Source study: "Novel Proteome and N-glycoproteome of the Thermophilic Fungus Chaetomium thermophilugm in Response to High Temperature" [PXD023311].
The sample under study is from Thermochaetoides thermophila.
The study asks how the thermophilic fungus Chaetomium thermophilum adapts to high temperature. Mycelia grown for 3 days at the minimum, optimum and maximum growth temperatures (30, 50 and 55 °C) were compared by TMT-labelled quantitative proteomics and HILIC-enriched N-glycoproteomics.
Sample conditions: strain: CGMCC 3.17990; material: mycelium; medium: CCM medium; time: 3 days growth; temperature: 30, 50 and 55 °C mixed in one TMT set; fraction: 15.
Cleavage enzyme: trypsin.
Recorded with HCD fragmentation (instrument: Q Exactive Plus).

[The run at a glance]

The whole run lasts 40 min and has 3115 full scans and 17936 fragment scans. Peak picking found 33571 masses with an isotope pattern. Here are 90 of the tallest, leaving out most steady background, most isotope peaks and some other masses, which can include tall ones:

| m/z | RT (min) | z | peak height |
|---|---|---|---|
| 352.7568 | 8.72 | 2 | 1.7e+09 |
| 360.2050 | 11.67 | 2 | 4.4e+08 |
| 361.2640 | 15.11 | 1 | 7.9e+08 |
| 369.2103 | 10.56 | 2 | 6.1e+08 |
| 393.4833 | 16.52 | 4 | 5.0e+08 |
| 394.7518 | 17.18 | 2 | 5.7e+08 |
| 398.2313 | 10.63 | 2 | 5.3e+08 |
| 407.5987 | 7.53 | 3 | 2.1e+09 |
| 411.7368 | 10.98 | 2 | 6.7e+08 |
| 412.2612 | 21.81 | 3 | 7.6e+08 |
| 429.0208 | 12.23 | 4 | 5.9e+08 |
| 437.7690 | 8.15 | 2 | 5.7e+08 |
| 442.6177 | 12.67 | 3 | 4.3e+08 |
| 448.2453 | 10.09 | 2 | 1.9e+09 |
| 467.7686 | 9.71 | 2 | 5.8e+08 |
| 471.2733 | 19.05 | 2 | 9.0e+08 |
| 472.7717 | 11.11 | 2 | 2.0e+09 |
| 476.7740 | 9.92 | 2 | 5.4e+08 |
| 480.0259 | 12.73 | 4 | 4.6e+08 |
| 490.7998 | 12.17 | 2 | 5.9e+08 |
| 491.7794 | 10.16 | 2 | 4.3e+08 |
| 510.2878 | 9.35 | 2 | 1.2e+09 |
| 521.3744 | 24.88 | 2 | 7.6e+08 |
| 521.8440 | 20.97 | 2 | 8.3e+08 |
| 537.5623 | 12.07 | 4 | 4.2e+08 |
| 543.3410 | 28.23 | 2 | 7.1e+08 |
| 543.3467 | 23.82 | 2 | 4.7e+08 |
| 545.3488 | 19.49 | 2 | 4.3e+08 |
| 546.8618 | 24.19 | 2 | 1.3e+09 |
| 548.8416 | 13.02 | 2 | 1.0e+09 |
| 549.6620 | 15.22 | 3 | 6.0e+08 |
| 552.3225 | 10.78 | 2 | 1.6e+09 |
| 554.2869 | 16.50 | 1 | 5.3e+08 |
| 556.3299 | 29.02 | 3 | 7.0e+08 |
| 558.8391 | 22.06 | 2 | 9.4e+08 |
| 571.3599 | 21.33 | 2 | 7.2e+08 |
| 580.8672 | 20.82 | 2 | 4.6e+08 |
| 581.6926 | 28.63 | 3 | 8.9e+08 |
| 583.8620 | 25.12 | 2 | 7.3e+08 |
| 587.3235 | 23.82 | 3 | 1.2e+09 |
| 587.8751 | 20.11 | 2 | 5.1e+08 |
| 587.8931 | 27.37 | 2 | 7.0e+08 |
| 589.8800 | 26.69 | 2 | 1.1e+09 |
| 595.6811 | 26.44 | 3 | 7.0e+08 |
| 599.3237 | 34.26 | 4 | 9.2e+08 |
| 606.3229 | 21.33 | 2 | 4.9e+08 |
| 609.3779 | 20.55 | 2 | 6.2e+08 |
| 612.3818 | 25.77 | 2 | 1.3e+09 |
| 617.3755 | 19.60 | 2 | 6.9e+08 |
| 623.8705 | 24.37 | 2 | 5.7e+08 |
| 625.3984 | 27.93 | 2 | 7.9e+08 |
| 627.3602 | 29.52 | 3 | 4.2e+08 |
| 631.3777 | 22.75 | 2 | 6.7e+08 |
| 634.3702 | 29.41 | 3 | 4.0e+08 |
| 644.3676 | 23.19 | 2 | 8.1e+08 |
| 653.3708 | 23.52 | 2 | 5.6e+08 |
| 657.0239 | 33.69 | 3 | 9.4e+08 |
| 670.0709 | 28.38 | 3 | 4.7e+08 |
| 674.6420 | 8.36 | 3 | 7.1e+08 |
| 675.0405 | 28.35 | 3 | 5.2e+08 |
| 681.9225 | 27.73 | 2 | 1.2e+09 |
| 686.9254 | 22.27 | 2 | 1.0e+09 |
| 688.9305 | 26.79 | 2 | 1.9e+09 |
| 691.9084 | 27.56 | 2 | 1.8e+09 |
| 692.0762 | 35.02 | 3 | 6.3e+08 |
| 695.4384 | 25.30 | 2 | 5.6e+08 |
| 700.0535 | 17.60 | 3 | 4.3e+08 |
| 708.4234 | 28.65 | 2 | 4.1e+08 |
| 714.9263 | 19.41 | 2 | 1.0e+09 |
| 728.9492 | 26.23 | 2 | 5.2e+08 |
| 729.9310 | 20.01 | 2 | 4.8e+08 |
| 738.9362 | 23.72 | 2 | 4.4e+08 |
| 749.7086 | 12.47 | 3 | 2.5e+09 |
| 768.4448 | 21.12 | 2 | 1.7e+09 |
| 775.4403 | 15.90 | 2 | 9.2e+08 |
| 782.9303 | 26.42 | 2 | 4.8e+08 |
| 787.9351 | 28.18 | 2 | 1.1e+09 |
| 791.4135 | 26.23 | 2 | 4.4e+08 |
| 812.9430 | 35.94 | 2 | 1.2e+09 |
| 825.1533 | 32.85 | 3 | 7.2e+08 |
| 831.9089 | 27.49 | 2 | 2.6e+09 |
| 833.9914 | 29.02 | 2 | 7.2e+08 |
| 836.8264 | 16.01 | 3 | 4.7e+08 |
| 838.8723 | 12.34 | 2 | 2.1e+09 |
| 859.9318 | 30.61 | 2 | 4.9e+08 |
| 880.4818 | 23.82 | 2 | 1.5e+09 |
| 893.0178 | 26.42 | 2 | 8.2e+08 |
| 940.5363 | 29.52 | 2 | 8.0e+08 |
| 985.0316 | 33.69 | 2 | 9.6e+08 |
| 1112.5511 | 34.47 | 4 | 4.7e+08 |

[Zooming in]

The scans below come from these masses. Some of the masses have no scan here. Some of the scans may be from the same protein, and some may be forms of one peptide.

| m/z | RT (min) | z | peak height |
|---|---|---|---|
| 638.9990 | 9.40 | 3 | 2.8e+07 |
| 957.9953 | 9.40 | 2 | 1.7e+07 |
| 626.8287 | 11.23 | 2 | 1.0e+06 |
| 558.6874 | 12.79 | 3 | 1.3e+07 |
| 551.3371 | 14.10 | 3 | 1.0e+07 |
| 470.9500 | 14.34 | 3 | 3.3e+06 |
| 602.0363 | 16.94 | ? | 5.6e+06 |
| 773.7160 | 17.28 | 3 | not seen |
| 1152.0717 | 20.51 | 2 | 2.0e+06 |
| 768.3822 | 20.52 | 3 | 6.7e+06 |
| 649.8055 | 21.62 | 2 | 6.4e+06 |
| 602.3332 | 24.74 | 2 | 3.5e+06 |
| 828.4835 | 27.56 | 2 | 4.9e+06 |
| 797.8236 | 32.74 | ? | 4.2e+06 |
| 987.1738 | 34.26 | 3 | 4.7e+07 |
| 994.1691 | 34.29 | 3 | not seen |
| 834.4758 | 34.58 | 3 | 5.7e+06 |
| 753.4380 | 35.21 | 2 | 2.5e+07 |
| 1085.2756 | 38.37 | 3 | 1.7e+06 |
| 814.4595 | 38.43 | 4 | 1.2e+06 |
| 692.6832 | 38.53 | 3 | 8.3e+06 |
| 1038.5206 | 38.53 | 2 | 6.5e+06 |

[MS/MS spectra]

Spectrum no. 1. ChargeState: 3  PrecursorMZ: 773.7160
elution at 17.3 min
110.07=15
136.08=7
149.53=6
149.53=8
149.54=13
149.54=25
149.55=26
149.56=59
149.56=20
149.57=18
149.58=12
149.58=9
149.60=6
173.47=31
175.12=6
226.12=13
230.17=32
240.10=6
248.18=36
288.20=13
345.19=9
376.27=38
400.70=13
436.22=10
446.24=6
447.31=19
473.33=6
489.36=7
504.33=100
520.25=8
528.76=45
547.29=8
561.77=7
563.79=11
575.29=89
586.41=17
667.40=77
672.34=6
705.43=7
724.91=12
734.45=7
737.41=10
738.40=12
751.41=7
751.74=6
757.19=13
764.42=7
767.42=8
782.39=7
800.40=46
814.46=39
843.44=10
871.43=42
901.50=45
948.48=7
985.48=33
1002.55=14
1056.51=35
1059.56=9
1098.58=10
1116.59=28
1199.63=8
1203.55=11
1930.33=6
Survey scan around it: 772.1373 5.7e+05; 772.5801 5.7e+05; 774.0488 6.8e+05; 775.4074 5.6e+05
Peptide call: [TMT6plex]-DTEPQANAM[Oxidation]GGTSFYGAK[TMT6plex], firm, 99%
From: Replication protein A subunit (CTHT_0051760, G0SDH1, Chaetomium thermophilum)
Ions assigned:
- 136.08: Y immonium
- 226.12: internal-PQ
- 230.17: intact tag
- 376.27: y1
- 446.24: b2
- 447.31: y2
- 504.33: y3
- 547.29: a3
- 575.29: b3
- 667.40: y4
- 672.34: b4
- 782.39: b5-H2O
- 800.40: b5
- 814.46: y5
- 843.44: a6
- 871.43: b6
- 901.50: y6
- 985.48: b7
- 1002.55: y7
- 1056.51: b8
- 1059.56: y8
- 1098.58: y9-H2O
- 1116.59: y9
- 1199.63: y10-CH4SO
- 1203.55: b9

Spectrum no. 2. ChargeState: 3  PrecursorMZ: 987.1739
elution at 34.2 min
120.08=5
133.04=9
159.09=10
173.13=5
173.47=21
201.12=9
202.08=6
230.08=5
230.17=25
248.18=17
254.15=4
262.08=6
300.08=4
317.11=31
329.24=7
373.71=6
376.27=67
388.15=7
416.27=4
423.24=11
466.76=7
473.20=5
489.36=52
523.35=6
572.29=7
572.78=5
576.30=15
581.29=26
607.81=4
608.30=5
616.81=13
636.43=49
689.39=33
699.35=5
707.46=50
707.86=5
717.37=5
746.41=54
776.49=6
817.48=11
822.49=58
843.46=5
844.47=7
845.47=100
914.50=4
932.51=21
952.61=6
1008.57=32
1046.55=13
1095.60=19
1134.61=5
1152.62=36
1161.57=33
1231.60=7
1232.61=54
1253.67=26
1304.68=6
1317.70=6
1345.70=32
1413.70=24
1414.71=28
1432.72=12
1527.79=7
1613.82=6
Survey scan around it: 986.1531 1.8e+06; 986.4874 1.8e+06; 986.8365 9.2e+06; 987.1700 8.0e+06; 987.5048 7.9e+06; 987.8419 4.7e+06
Peptide call: [TMT6plex]-VSC[Carbamidomethyl]LGVSNDAISLC[Carbamidomethyl]TGSWDAFLK[TMT6plex] with an M+1 precursor, firm, 99%
From: G protein beta subunit-like protein (CTHT_0026600, G0S6L1, Chaetomium thermophilum)
Ions assigned:
- 120.08: F immonium
- 133.04: C(cam) immonium
- 159.09: W immonium
- 173.13: internal-IS-CO
- 201.12: internal-IS
- 202.08: internal-SN
- 230.08: internal-ND
- 230.17: intact tag
- 262.08: internal-C[Carbamidomethyl]T
- 317.11: internal-SND
- 329.24: b1
- 376.27: y1
- 388.15: internal-SNDA
- 416.27: b2
- 489.36: y2
- 576.30: b3
- 636.43: y3
- 689.39: b4
- 707.46: y4
- 746.41: b5
- 817.48: a6
- 822.49: y5
- 845.47: b6
- 914.50: b7-H2O
- 932.51: b7
- 1008.57: y6
- 1046.55: b8
- 1095.60: y7
- 1134.61: y8-H2O
- 1152.62: y8
- 1161.57: b9
- 1232.61: b10
- 1253.67: y9
- 1317.70: a11
- 1345.70: b11
- 1413.70: y10
- 1414.71: b12-H2O
- 1432.72: b12
- 1527.79: b13-H2O
- 1613.82: y12

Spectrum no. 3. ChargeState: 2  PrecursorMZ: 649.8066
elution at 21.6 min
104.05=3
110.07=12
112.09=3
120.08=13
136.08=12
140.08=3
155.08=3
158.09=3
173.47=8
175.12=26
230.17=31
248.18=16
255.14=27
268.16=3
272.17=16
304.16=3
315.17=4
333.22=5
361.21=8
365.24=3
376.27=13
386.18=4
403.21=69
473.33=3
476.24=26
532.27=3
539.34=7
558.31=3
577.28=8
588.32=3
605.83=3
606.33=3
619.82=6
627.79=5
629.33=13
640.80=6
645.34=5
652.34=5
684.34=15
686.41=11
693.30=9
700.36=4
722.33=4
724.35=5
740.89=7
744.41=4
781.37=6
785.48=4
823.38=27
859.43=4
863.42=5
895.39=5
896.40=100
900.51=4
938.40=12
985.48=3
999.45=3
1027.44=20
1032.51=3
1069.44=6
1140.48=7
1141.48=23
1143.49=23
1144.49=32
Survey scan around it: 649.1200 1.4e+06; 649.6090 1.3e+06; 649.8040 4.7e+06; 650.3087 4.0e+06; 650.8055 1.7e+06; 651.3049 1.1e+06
Peptide call: [TMT6plex]-MDTFGDMPR, firm, 99%
From: Replication protein A subunit (CTHT_0051760, G0SDH1, Chaetomium thermophilum)
Ions assigned:
- 104.05: M immonium
- 112.09: R-NH3 immonium
- 120.08: F immonium
- 158.09: y1-NH3
- 175.12: y1
- 230.17: intact tag
- 255.14: y2-NH3
- 272.17: y2
- 333.22: a1
- 361.21: b1
- 386.18: y3-NH3
- 403.21: y3
- 476.24: b2
- 577.28: b3
- 640.80: p-H2O²⁺
- 722.33: y6
- 724.35: b4
- 781.37: b5
- 823.38: y7
- 896.40: b6
- 938.40: y8
- 999.45: a7
- 1027.44: b7

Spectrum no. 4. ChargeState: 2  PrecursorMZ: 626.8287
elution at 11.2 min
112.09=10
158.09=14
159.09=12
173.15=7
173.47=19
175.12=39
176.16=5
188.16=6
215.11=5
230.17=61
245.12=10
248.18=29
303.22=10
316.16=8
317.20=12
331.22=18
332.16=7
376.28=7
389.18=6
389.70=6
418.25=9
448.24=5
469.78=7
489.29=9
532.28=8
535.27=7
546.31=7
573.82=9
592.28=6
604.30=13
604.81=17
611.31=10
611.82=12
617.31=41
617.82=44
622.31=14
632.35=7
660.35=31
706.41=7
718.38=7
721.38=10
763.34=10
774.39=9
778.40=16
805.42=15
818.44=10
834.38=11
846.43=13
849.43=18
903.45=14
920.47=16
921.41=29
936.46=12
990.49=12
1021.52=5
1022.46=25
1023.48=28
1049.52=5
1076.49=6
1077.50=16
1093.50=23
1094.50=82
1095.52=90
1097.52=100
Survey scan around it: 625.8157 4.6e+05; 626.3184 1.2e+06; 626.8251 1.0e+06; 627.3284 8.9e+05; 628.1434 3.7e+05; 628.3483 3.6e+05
Peptide call: [TMT6plex]-SMSSVGAATGR, firm, 99%
From: Replication protein A subunit (CTHT_0051760, G0SDH1, Chaetomium thermophilum)
Ions assigned:
- 112.09: R-NH3 immonium
- 158.09: y1-NH3
- 175.12: y1
- 215.11: y2-NH3
- 230.17: intact tag
- 316.16: y3-NH3
- 317.20: b1
- 448.24: b2
- 532.28: y6
- 535.27: b3
- 604.30: b4-H2O
- 617.82: p-H2O²⁺
- 622.31: b4
- 718.38: y8
- 721.38: b5
- 778.40: b6
- 805.42: y9
- 849.43: b7
- 920.47: b8
- 936.46: y10
- 1021.52: b9

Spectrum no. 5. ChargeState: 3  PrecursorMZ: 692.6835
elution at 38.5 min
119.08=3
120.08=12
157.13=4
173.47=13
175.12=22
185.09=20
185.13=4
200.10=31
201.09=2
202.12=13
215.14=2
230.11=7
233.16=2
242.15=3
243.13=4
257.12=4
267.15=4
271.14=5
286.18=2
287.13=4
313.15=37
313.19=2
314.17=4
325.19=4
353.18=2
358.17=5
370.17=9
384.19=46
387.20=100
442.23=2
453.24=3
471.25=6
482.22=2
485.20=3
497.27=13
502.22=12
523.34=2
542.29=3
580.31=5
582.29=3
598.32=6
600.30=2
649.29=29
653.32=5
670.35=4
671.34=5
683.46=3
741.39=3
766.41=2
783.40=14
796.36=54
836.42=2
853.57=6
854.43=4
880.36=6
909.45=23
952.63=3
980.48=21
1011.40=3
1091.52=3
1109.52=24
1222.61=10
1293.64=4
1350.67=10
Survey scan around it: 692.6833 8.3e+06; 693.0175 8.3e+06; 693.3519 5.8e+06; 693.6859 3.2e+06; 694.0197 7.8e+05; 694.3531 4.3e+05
Peptide call: [Acetyl]-AAQAITQGAIEAIFFDPDR, firm, 99%
From: Replication protein A subunit (CTHT_0051760, G0SDH1, Chaetomium thermophilum)
Ions assigned:
- 120.08: F immonium
- 157.13: internal-AI-CO
- 175.12: y1
- 185.09: b2
- 185.13: internal-AI
- 200.10: internal-AQ
- 201.09: internal-EA
- 202.12: internal-TQ-CO
- 215.14: internal-IT
- 230.11: internal-TQ
- 242.15: internal-GAI
- 243.13: internal-IE
- 257.12: internal-QGA
- 271.14: internal-AQA
- 286.18: internal-AIT
- 287.13: internal-TQG
- 313.15: b3
- 313.19: internal-QAI
- 314.17: internal-AIE
- 358.17: internal-TQGA
- 370.17: y3-NH3
- 384.19: b4
- 387.20: y3
- 485.20: y4-NH3
- 497.27: b5
- 502.22: y4
- 580.31: b6-H2O
- 598.32: b6
- 649.29: y5
- 783.40: b8
- 796.36: y6
- 836.42: b9-H2O
- 854.43: b9
- 909.45: y7
- 980.48: y8
- 1091.52: y9-H2O
- 1109.52: y9
- 1222.61: y10
- 1293.64: y11
- 1350.67: y12

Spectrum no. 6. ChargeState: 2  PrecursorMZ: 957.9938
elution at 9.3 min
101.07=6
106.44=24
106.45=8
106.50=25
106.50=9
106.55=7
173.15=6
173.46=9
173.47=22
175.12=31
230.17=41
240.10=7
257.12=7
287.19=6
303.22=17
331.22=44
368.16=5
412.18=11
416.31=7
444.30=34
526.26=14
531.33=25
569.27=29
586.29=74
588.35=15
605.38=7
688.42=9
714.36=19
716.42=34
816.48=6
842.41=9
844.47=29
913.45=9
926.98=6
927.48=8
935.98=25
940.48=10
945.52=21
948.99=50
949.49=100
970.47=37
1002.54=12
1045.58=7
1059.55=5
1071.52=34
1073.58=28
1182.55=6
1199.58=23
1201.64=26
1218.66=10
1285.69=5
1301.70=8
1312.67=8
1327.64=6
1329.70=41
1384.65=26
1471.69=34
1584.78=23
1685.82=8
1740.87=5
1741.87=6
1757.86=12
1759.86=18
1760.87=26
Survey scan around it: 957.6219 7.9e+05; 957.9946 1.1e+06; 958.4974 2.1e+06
Peptide call: [TMT6plex]-TLSGQQTGAQQPGGAER, firm, 99%
From: Replication protein A subunit (CTHT_0051760, G0SDH1, Chaetomium thermophilum)
Ions assigned:
- 101.07: Q immonium
- 175.12: y1
- 230.17: intact tag
- 257.12: internal-QQ
- 303.22: a1
- 331.22: b1
- 412.18: internal-PGGAE
- 416.31: a2
- 444.30: b2
- 531.33: b3
- 569.27: y6-NH3
- 586.29: y6
- 588.35: b4
- 688.42: a5
- 714.36: y7
- 716.42: b5
- 816.48: a6
- 842.41: y8
- 844.47: b6
- 913.45: y9
- 945.52: b7
- 948.99: p-H2O²⁺
- 949.49: p-NH3²⁺
- 970.47: y10
- 1002.54: b8
- 1045.58: a9
- 1071.52: y11
- 1073.58: b9
- 1182.55: y12-NH3
- 1199.58: y12
- 1201.64: b10
- 1301.70: a11
- 1312.67: b11-NH3
- 1327.64: y13
- 1329.70: b11
- 1384.65: y14
- 1471.69: y15
- 1584.78: y16
- 1740.87: b16
- 1741.87: b16 isotope

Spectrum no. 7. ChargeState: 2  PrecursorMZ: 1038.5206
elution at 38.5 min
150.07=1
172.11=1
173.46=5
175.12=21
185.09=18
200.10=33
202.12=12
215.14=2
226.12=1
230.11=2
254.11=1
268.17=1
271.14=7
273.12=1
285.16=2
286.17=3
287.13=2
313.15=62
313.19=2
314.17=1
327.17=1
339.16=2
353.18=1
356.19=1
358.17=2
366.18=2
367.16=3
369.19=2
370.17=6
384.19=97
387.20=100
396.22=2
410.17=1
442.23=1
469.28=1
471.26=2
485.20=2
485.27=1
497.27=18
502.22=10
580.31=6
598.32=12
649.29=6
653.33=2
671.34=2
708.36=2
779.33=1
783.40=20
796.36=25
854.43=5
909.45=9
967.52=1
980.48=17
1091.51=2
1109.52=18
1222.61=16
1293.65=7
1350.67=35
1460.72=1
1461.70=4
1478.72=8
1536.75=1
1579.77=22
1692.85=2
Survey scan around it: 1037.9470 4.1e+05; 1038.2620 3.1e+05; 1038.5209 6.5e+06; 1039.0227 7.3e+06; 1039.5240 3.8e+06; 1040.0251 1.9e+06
The same neutral mass as scan 5, in a different charge state and at about the same time. Shared peaks include that scan's y5, y6, y7, y8, y9, y10, y11 and y12.
Peptide call: [Acetyl]-AAQAITQGAIEAIFFDPDR, firm, 99%
From: Replication protein A subunit (CTHT_0051760, G0SDH1, Chaetomium thermophilum)
Ions assigned:
- 172.11: internal-AQ-CO
- 175.12: y1
- 185.09: b2
- 200.10: internal-AQ
- 202.12: internal-TQ-CO
- 215.14: internal-IT
- 230.11: internal-TQ
- 268.17: internal-AIT-H2O
- 271.14: internal-AQA
- 273.12: y2-NH3
- 285.16: a3
- 286.17: internal-AIT
- 287.13: internal-TQG
- 313.15: b3
- 313.19: internal-QAI
- 314.17: internal-AIE
- 356.19: a4
- 358.17: internal-TQGA
- 366.18: b4-H2O
- 367.16: b4-NH3
- 369.19: y3-H2O
- 370.17: y3-NH3
- 384.19: b4
- 387.20: y3
- 410.17: internal-FFD
- 469.28: a5
- 485.20: y4-NH3
- 497.27: b5
- 502.22: y4
- 580.31: b6-H2O
- 598.32: b6
- 649.29: y5
- 708.36: b7-H2O
- 779.33: y6-NH3
- 783.40: b8
- 796.36: y6
- 854.43: b9
- 909.45: y7
- 967.52: b10
- 980.48: y8
- 1091.51: y9-H2O
- 1109.52: y9
- 1222.61: y10
- 1293.65: y11
- 1350.67: y12
- 1460.72: y13-H2O
- 1461.70: y13-NH3
- 1478.72: y13
- 1579.77: y14
- 1692.85: y15

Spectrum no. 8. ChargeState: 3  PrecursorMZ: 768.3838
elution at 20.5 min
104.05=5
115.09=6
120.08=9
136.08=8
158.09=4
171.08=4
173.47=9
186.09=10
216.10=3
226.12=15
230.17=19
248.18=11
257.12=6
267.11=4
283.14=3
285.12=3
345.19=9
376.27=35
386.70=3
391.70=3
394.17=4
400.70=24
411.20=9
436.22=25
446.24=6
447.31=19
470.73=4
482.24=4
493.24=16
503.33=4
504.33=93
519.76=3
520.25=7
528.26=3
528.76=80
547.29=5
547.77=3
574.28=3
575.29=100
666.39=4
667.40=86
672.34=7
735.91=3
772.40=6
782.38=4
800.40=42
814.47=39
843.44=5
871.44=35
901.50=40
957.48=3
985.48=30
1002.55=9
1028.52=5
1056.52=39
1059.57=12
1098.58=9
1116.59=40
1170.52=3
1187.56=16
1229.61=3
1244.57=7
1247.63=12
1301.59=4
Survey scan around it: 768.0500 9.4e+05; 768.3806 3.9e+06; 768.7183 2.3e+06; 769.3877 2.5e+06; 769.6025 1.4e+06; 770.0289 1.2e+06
Relative to scan 1, the neutral mass is about 16.00 Da lighter. Recurring here: that scan's y2, y3, y4, y5, y6, y7, y8 and y9. Moved by the same mass: scan 1's b9 to 1187.56.
Peptide call: [TMT6plex]-DTEPQANAMGGTSFYGAK[TMT6plex], firm, 99%
From: Replication protein A subunit (CTHT_0051760, G0SDH1, Chaetomium thermophilum)
Ions assigned:
- 104.05: M immonium
- 120.08: F immonium
- 136.08: Y immonium
- 158.09: internal-AN-CO
- 186.09: internal-AN
- 216.10: internal-GGT
- 226.12: internal-PQ
- 230.17: intact tag
- 257.12: internal-ANA
- 376.27: y1
- 411.20: internal-PQAN
- 446.24: b2
- 447.31: y2
- 482.24: internal-PQANA
- 504.33: y3
- 547.29: a3
- 575.29: b3
- 667.40: y4
- 672.34: b4
- 772.40: a5
- 782.38: b5-H2O
- 800.40: b5
- 814.47: y5
- 843.44: a6
- 871.44: b6
- 901.50: y6
- 957.48: a7
- 985.48: b7
- 1002.55: y7
- 1028.52: a8
- 1056.52: b8
- 1059.57: y8
- 1098.58: y9-H2O
- 1116.59: y9
- 1170.52: b9-NH3
- 1187.56: b9
- 1229.61: y10-H2O
- 1244.57: b10
- 1247.63: y10
- 1301.59: b11

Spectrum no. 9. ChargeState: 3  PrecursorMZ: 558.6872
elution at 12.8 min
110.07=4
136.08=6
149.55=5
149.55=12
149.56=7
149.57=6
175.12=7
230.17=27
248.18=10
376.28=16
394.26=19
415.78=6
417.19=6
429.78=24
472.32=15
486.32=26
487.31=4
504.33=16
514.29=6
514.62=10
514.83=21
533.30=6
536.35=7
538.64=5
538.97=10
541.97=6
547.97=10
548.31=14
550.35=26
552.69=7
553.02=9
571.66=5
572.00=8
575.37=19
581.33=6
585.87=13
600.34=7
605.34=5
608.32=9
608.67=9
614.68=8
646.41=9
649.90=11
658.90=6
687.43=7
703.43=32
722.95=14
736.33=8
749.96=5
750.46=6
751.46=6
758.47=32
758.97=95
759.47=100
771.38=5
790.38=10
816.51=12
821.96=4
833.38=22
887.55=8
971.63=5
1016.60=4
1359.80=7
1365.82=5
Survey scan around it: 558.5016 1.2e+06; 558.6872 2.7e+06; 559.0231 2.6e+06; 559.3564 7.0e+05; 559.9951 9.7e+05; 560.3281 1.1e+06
Peptide call: [TMT6plex]-AK[TMT6plex]EALGAAQK[TMT6plex], firm, 99%
From: Tubulin-specific chaperone A (CTHT_0054210, G0SBN5, Chaetomium thermophilum)
Ions assigned:
- 230.17: intact tag
- 376.28: y1
- 394.26: b3²⁺
- 429.78: b4²⁺
- 486.32: b5²⁺
- 487.31: y2-NH3
- 504.33: y2
- 514.83: b6²⁺
- 550.35: b7²⁺
- 552.69: p-H2O³⁺
- 553.02: p-NH3³⁺
- 575.37: y3
- 585.87: b8²⁺
- 646.41: y4
- 649.90: b9²⁺
- 687.43: y9²⁺
- 703.43: y5
- 816.51: y6
- 887.55: y7
- 971.63: b5
- 1016.60: y8

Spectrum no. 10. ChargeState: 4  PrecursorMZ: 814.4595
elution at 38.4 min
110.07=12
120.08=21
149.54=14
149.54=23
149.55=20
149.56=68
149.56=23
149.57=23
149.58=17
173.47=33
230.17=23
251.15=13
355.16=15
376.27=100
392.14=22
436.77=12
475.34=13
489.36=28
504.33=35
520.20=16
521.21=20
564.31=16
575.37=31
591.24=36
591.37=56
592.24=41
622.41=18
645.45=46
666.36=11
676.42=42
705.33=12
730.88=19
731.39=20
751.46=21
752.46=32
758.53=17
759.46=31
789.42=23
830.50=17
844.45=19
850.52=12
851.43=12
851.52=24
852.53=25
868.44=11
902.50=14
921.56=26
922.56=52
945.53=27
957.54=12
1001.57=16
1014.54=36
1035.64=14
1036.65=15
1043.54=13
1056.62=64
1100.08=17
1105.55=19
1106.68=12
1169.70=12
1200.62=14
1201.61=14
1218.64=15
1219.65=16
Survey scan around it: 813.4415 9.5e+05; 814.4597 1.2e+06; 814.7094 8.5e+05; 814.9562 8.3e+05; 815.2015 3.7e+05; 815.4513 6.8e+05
Peptide call: [TMT6plex]-LNLC[Carbamidomethyl]NIQDLQNVEANTIVDVLGVIK[TMT6plex] with an M+1 precursor, fair, 75%; alternatively [TMT6plex]-LNLC[Carbamidomethyl]NIQDLQN[Deamidated]VEANTIVDVLGVIK[TMT6plex], speculative, 5%; alternatively [TMT6plex]-LNLC[Carbamidomethyl]NIQDLQNVEAN[Deamidated]TIVDVLGVIK[TMT6plex], speculative, 5%
A deamidated peptide is hard to tell from a heavier isotope of the unmodified one.
From: Replication protein A subunit (CTHT_0051760, G0SDH1, Chaetomium thermophilum)
Ions assigned under the best match:
- 230.17: intact tag
- 376.27: y1
- 489.36: y2
- 645.45: y4
- 758.53: y5
- 844.45: b5
- 957.54: b6
- 1200.62: b8

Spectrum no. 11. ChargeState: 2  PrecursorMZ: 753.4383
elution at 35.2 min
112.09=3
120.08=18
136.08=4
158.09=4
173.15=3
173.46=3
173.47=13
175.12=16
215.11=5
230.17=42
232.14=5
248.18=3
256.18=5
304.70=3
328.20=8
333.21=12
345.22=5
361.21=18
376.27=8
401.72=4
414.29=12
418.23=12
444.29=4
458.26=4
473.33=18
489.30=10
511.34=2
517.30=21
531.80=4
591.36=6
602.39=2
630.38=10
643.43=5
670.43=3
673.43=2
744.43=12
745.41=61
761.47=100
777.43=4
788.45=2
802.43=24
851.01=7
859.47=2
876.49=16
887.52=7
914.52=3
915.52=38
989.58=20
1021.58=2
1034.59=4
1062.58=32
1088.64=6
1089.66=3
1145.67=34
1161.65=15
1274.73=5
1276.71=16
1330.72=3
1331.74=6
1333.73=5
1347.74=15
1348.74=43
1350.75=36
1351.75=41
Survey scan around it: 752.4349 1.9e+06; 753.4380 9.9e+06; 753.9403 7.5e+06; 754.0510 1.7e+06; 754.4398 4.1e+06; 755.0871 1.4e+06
Peptide call: unassigned

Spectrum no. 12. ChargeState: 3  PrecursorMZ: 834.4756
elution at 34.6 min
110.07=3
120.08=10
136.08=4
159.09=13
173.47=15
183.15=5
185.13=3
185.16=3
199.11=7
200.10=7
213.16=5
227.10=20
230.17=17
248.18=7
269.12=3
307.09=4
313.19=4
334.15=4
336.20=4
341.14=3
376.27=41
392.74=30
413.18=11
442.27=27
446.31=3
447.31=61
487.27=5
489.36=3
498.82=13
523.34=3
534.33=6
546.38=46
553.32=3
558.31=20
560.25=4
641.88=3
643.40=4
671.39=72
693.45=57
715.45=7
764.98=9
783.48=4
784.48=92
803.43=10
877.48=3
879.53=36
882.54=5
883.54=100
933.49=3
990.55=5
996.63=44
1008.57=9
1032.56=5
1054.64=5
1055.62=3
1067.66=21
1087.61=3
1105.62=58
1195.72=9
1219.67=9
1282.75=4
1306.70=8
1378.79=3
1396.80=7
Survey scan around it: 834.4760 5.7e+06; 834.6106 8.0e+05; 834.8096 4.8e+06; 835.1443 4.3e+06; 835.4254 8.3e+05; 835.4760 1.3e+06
Peptide call: [TMT6plex]-AGEAIIVIAQSNPEWFVAK[TMT6plex], firm, 99%
From: Putative phosphoinositide binding protein (CTHT_0036770, G0S7L6, Chaetomium thermophilum)
Ions assigned:
- 120.08: F immonium
- 159.09: W immonium
- 185.13: internal-AI
- 185.16: internal-IV-CO
- 199.11: internal-PE-CO
- 200.10: internal-AQ
- 213.16: internal-IV
- 227.10: internal-PE
- 230.17: intact tag
- 313.19: internal-IAQ
- 334.15: internal-WF
- 341.14: internal-NPE
- 376.27: y1
- 413.18: internal-PEW
- 447.31: y2
- 487.27: b3
- 546.38: y3
- 553.32: y7²⁺
- 558.31: b4
- 560.25: internal-PEWF
- 643.40: a5
- 671.39: b5
- 693.45: y4
- 784.48: b6
- 879.53: y5
- 883.54: b7
- 990.55: y6-H2O
- 996.63: b8
- 1008.57: y6
- 1067.66: b9
- 1087.61: y7-H2O
- 1105.62: y7
- 1195.72: b10
- 1219.67: y8
- 1282.75: b11
- 1306.70: y9
- 1378.79: b12-H2O
- 1396.80: b12

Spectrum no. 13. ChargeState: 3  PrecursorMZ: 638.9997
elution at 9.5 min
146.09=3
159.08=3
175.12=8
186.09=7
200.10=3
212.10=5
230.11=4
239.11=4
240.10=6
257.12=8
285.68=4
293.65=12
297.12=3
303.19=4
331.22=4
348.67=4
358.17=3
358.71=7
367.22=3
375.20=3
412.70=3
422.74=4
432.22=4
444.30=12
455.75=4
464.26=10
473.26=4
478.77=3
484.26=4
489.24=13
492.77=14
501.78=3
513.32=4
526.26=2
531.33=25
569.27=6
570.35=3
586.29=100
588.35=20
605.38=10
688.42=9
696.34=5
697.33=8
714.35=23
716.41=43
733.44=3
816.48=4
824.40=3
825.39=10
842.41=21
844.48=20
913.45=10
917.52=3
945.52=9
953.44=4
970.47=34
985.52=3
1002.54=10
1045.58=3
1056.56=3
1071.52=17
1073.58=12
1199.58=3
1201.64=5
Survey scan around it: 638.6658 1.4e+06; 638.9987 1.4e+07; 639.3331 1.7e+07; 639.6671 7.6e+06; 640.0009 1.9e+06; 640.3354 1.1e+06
The same neutral mass as scan 6, in a different charge state and at about the same time. Recurring here: that scan's y1, y6, y7, y8, y9, y10, y11 and y12.
Peptide call: [TMT6plex]-TLSGQQTGAQQPGGAER, firm, 99%
From: Replication protein A subunit (CTHT_0051760, G0SDH1, Chaetomium thermophilum)
Ions assigned:
- 159.08: internal-TG
- 175.12: y1
- 186.09: internal-GQ
- 200.10: internal-AQ
- 212.10: internal-PGG
- 230.11: internal-QT
- 257.12: internal-QQ
- 293.65: y6²⁺
- 331.22: b1
- 348.67: y7-H2O²⁺
- 358.17: y3-NH3
- 375.20: y3
- 412.70: y8-H2O²⁺
- 432.22: y4
- 444.30: b2
- 489.24: y5
- 513.32: b3-H2O
- 531.33: b3
- 569.27: y6-NH3
- 570.35: b4-H2O
- 586.29: y6
- 588.35: b4
- 688.42: a5
- 696.34: y7-H2O
- 697.33: y7-NH3
- 714.35: y7
- 716.41: b5
- 816.48: a6
- 824.40: y8-H2O
- 825.39: y8-NH3
- 842.41: y8
- 844.48: b6
- 913.45: y9
- 917.52: a7
- 945.52: b7
- 953.44: y10-NH3
- 970.47: y10
- 985.52: b8-NH3
- 1002.54: b8
- 1045.58: a9
- 1056.56: b9-NH3
- 1071.52: y11
- 1073.58: b9
- 1199.58: y12
- 1201.64: b10

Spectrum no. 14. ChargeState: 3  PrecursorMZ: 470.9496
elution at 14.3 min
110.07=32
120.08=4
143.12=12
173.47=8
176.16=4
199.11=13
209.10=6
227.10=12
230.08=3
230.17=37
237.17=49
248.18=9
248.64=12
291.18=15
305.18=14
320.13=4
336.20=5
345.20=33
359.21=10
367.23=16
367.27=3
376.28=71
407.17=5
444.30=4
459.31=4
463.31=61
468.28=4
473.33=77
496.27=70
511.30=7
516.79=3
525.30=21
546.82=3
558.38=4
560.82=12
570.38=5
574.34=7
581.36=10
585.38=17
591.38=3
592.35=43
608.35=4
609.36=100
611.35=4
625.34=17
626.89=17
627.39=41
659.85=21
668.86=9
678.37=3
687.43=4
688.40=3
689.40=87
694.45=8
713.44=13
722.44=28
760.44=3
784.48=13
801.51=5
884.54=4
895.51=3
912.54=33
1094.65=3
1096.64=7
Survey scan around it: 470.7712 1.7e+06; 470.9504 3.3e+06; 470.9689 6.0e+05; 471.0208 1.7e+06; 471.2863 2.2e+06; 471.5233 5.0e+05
Peptide call: [TMT6plex]-HELIPESK[TMT6plex], firm, 99%
From: Integral membrane protein (CTHT_0037360, G0S7X7, Chaetomium thermophilum)
Ions assigned:
- 110.07: H immonium
- 199.11: internal-PE-CO
- 227.10: internal-PE
- 230.17: intact tag
- 248.64: b2²⁺
- 305.18: b3²⁺
- 336.20: y4-H2O²⁺
- 345.20: y4²⁺
- 367.23: b1
- 376.28: y1
- 463.31: y2
- 468.28: a2
- 496.27: b2
- 574.34: y3-H2O
- 581.36: a3
- 592.35: y3
- 609.36: b3
- 689.40: y4
- 694.45: a4
- 722.44: b4
- 784.48: y5-H2O

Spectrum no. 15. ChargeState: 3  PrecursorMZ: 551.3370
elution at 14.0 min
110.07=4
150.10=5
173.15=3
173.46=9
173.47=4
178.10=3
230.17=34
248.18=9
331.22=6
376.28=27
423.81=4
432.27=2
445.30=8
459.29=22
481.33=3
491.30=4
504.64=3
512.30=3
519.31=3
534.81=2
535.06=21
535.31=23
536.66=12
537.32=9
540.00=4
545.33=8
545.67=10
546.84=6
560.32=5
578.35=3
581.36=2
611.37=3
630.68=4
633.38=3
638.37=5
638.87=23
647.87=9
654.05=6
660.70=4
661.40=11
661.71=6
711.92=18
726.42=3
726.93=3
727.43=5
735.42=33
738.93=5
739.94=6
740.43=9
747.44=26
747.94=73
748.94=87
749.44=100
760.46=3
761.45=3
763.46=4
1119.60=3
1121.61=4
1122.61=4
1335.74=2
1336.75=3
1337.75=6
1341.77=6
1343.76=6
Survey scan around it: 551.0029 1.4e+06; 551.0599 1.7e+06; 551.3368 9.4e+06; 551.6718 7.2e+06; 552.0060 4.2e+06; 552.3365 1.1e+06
Peptide call: [TMT6plex]-TTQK[TMT6plex]PFDK[TMT6plex], firm, 99%
From: Replication protein A subunit (CTHT_0051760, G0SDH1, Chaetomium thermophilum)
Ions assigned:
- 230.17: intact tag
- 331.22: b1
- 376.28: y1
- 432.27: b2
- 459.29: b4²⁺
- 491.30: y2
- 545.33: p-H2O³⁺
- 545.67: p-NH3³⁺
- 546.84: y5²⁺
- 560.32: b3
- 581.36: b6²⁺
- 638.37: y3
- 638.87: b7²⁺
- 661.40: y7²⁺
- 735.42: y4

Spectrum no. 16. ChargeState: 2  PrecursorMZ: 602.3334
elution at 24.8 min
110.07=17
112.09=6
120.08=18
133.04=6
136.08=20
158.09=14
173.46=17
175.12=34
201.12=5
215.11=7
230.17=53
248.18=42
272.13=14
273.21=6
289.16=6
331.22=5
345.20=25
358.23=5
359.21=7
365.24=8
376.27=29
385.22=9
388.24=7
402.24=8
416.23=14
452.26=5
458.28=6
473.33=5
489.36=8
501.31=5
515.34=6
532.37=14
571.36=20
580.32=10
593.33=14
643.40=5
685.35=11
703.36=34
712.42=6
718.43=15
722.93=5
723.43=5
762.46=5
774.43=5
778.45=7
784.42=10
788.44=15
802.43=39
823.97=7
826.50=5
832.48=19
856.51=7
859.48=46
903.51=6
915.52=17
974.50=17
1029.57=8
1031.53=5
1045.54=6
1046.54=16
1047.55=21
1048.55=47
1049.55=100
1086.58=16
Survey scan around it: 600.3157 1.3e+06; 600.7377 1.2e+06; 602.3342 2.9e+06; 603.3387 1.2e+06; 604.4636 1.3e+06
Peptide call: [TMT6plex]-DAWTVLGGR, good, 90%
From: Putative heme-binding protein (CTHT_0047870, G0SAV0, Chaetomium thermophilum)
Ions assigned:
- 112.09: R-NH3 immonium
- 158.09: y1-NH3
- 175.12: y1
- 215.11: y2-NH3
- 230.17: intact tag
- 272.13: y3-NH3
- 289.16: y3
- 345.20: b1
- 385.22: y4-NH3
- 388.24: a2
- 402.24: y4
- 416.23: b2
- 501.31: y5
- 593.33: p-H2O²⁺
- 685.35: b4-H2O
- 703.36: b4
- 774.43: a5
- 784.42: b5-H2O
- 788.44: y7
- 802.43: b5
- 859.48: y8
- 915.52: b6

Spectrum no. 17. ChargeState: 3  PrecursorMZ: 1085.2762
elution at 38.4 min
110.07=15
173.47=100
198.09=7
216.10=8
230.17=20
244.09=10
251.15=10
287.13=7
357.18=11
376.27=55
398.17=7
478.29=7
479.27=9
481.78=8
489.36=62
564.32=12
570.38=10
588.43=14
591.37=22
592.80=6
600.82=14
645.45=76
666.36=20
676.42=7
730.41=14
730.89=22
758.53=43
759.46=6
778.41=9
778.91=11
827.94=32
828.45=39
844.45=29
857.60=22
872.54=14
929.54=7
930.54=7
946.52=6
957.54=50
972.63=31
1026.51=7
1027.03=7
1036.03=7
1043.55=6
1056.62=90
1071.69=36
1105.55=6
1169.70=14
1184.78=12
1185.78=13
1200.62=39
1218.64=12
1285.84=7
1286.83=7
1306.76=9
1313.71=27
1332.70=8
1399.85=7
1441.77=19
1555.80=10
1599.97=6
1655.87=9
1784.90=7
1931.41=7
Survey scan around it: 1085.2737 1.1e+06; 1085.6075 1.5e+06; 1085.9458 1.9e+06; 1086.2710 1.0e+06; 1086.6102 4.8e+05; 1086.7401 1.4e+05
Peptide call: [TMT6plex]-LNLC[Carbamidomethyl]NIQDLQNVEANTIVDVLGVIK[TMT6plex], firm, 99%
From: Replication protein A subunit (CTHT_0051760, G0SDH1, Chaetomium thermophilum)
Ions assigned:
- 198.09: internal-NT-H2O
- 216.10: internal-NT
- 230.17: intact tag
- 244.09: internal-QD
- 287.13: internal-ANT
- 357.18: internal-IQD
- 376.27: y1
- 489.36: y2
- 570.38: b3
- 588.43: y3
- 645.45: y4
- 730.41: b4
- 758.53: y5
- 844.45: b5
- 857.60: y6
- 929.54: a6
- 930.54: a6 isotope
- 957.54: b6
- 972.63: y7
- 1071.69: y8
- 1184.78: y9
- 1185.78: y9 isotope
- 1200.62: b8
- 1313.71: b9
- 1441.77: b10
- 1555.80: b11

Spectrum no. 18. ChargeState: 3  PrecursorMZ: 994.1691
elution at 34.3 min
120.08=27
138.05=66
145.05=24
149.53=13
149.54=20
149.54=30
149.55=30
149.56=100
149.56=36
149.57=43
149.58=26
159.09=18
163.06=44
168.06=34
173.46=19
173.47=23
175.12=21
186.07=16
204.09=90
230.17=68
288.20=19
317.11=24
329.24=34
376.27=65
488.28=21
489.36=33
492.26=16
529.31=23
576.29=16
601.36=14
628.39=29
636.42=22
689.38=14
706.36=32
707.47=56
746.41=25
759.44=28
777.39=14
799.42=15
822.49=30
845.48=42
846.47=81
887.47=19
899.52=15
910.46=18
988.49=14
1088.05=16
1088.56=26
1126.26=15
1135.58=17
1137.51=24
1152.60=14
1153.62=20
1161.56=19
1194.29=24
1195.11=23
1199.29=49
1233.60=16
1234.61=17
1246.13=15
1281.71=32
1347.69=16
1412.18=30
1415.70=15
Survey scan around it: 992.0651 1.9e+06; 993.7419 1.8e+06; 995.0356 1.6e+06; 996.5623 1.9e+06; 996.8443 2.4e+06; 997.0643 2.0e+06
Peptide call: unknown

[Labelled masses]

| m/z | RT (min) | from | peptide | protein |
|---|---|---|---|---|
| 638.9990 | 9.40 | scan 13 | [TMT6plex]-TLSGQQTGAQQPGGAER | Replication protein A subunit (G0SDH1) |
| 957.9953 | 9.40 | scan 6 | [TMT6plex]-TLSGQQTGAQQPGGAER | Replication protein A subunit (G0SDH1) |
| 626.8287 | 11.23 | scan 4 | [TMT6plex]-SMSSVGAATGR | Replication protein A subunit (G0SDH1) |
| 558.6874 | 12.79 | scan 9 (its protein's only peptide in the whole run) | [TMT6plex]-AK[TMT6plex]EALGAAQK[TMT6plex] | Tubulin-specific chaperone A (G0SBN5) (rests on one peptide) |
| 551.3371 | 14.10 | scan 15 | [TMT6plex]-TTQK[TMT6plex]PFDK[TMT6plex] | Replication protein A subunit (G0SDH1) |
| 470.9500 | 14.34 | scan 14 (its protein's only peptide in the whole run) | [TMT6plex]-HELIPESK[TMT6plex] | Integral membrane protein (G0S7X7) (rests on one peptide) |
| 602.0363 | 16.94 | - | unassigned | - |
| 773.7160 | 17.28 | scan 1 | [TMT6plex]-DTEPQANAM[Oxidation]GGTSFYGAK[TMT6plex] | Replication protein A subunit (G0SDH1) |
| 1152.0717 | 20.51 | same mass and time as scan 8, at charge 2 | [TMT6plex]-DTEPQANAMGGTSFYGAK[TMT6plex] | Replication protein A subunit (G0SDH1) |
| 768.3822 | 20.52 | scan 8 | [TMT6plex]-DTEPQANAMGGTSFYGAK[TMT6plex] | Replication protein A subunit (G0SDH1) |
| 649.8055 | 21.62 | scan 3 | [TMT6plex]-MDTFGDMPR | Replication protein A subunit (G0SDH1) |
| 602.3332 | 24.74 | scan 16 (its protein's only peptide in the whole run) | [TMT6plex]-DAWTVLGGR | Putative heme-binding protein (G0SAV0) (rests on one peptide) |
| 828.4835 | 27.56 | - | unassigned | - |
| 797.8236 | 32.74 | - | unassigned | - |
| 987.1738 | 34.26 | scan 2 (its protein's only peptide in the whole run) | [TMT6plex]-VSC[Carbamidomethyl]LGVSNDAISLC[Carbamidomethyl]TGSWDAFLK[TMT6plex] with an M+1 precursor | G protein beta subunit-like protein (G0S6L1) (rests on one peptide) |
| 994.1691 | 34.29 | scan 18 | unassigned | - |
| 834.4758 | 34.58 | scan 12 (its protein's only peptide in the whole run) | [TMT6plex]-AGEAIIVIAQSNPEWFVAK[TMT6plex] | Putative phosphoinositide binding protein (G0S7L6) (rests on one peptide) |
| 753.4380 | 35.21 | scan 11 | unassigned | - |
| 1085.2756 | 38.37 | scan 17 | [TMT6plex]-LNLC[Carbamidomethyl]NIQDLQNVEANTIVDVLGVIK[TMT6plex] | Replication protein A subunit (G0SDH1) |
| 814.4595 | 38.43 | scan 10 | [TMT6plex]-LNLC[Carbamidomethyl]NIQDLQNVEANTIVDVLGVIK[TMT6plex] with an M+1 precursor (uncertain) | Replication protein A subunit (G0SDH1) |
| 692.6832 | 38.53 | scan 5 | [Acetyl]-AAQAITQGAIEAIFFDPDR | Replication protein A subunit (G0SDH1) |
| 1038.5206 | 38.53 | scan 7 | [Acetyl]-AAQAITQGAIEAIFFDPDR | Replication protein A subunit (G0SDH1) |

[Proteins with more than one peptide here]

- Scans 1, 3, 4, 5, 6, 7, 8, 10, 13, 15 and 17: 7 peptides of Replication protein A subunit (CTHT_0051760, G0SDH1, Chaetomium thermophilum). These scans cover residues 2-20, 37-53, 131-148, 300-324, 336-343, 429-439 and 580-588 of its 617 residues.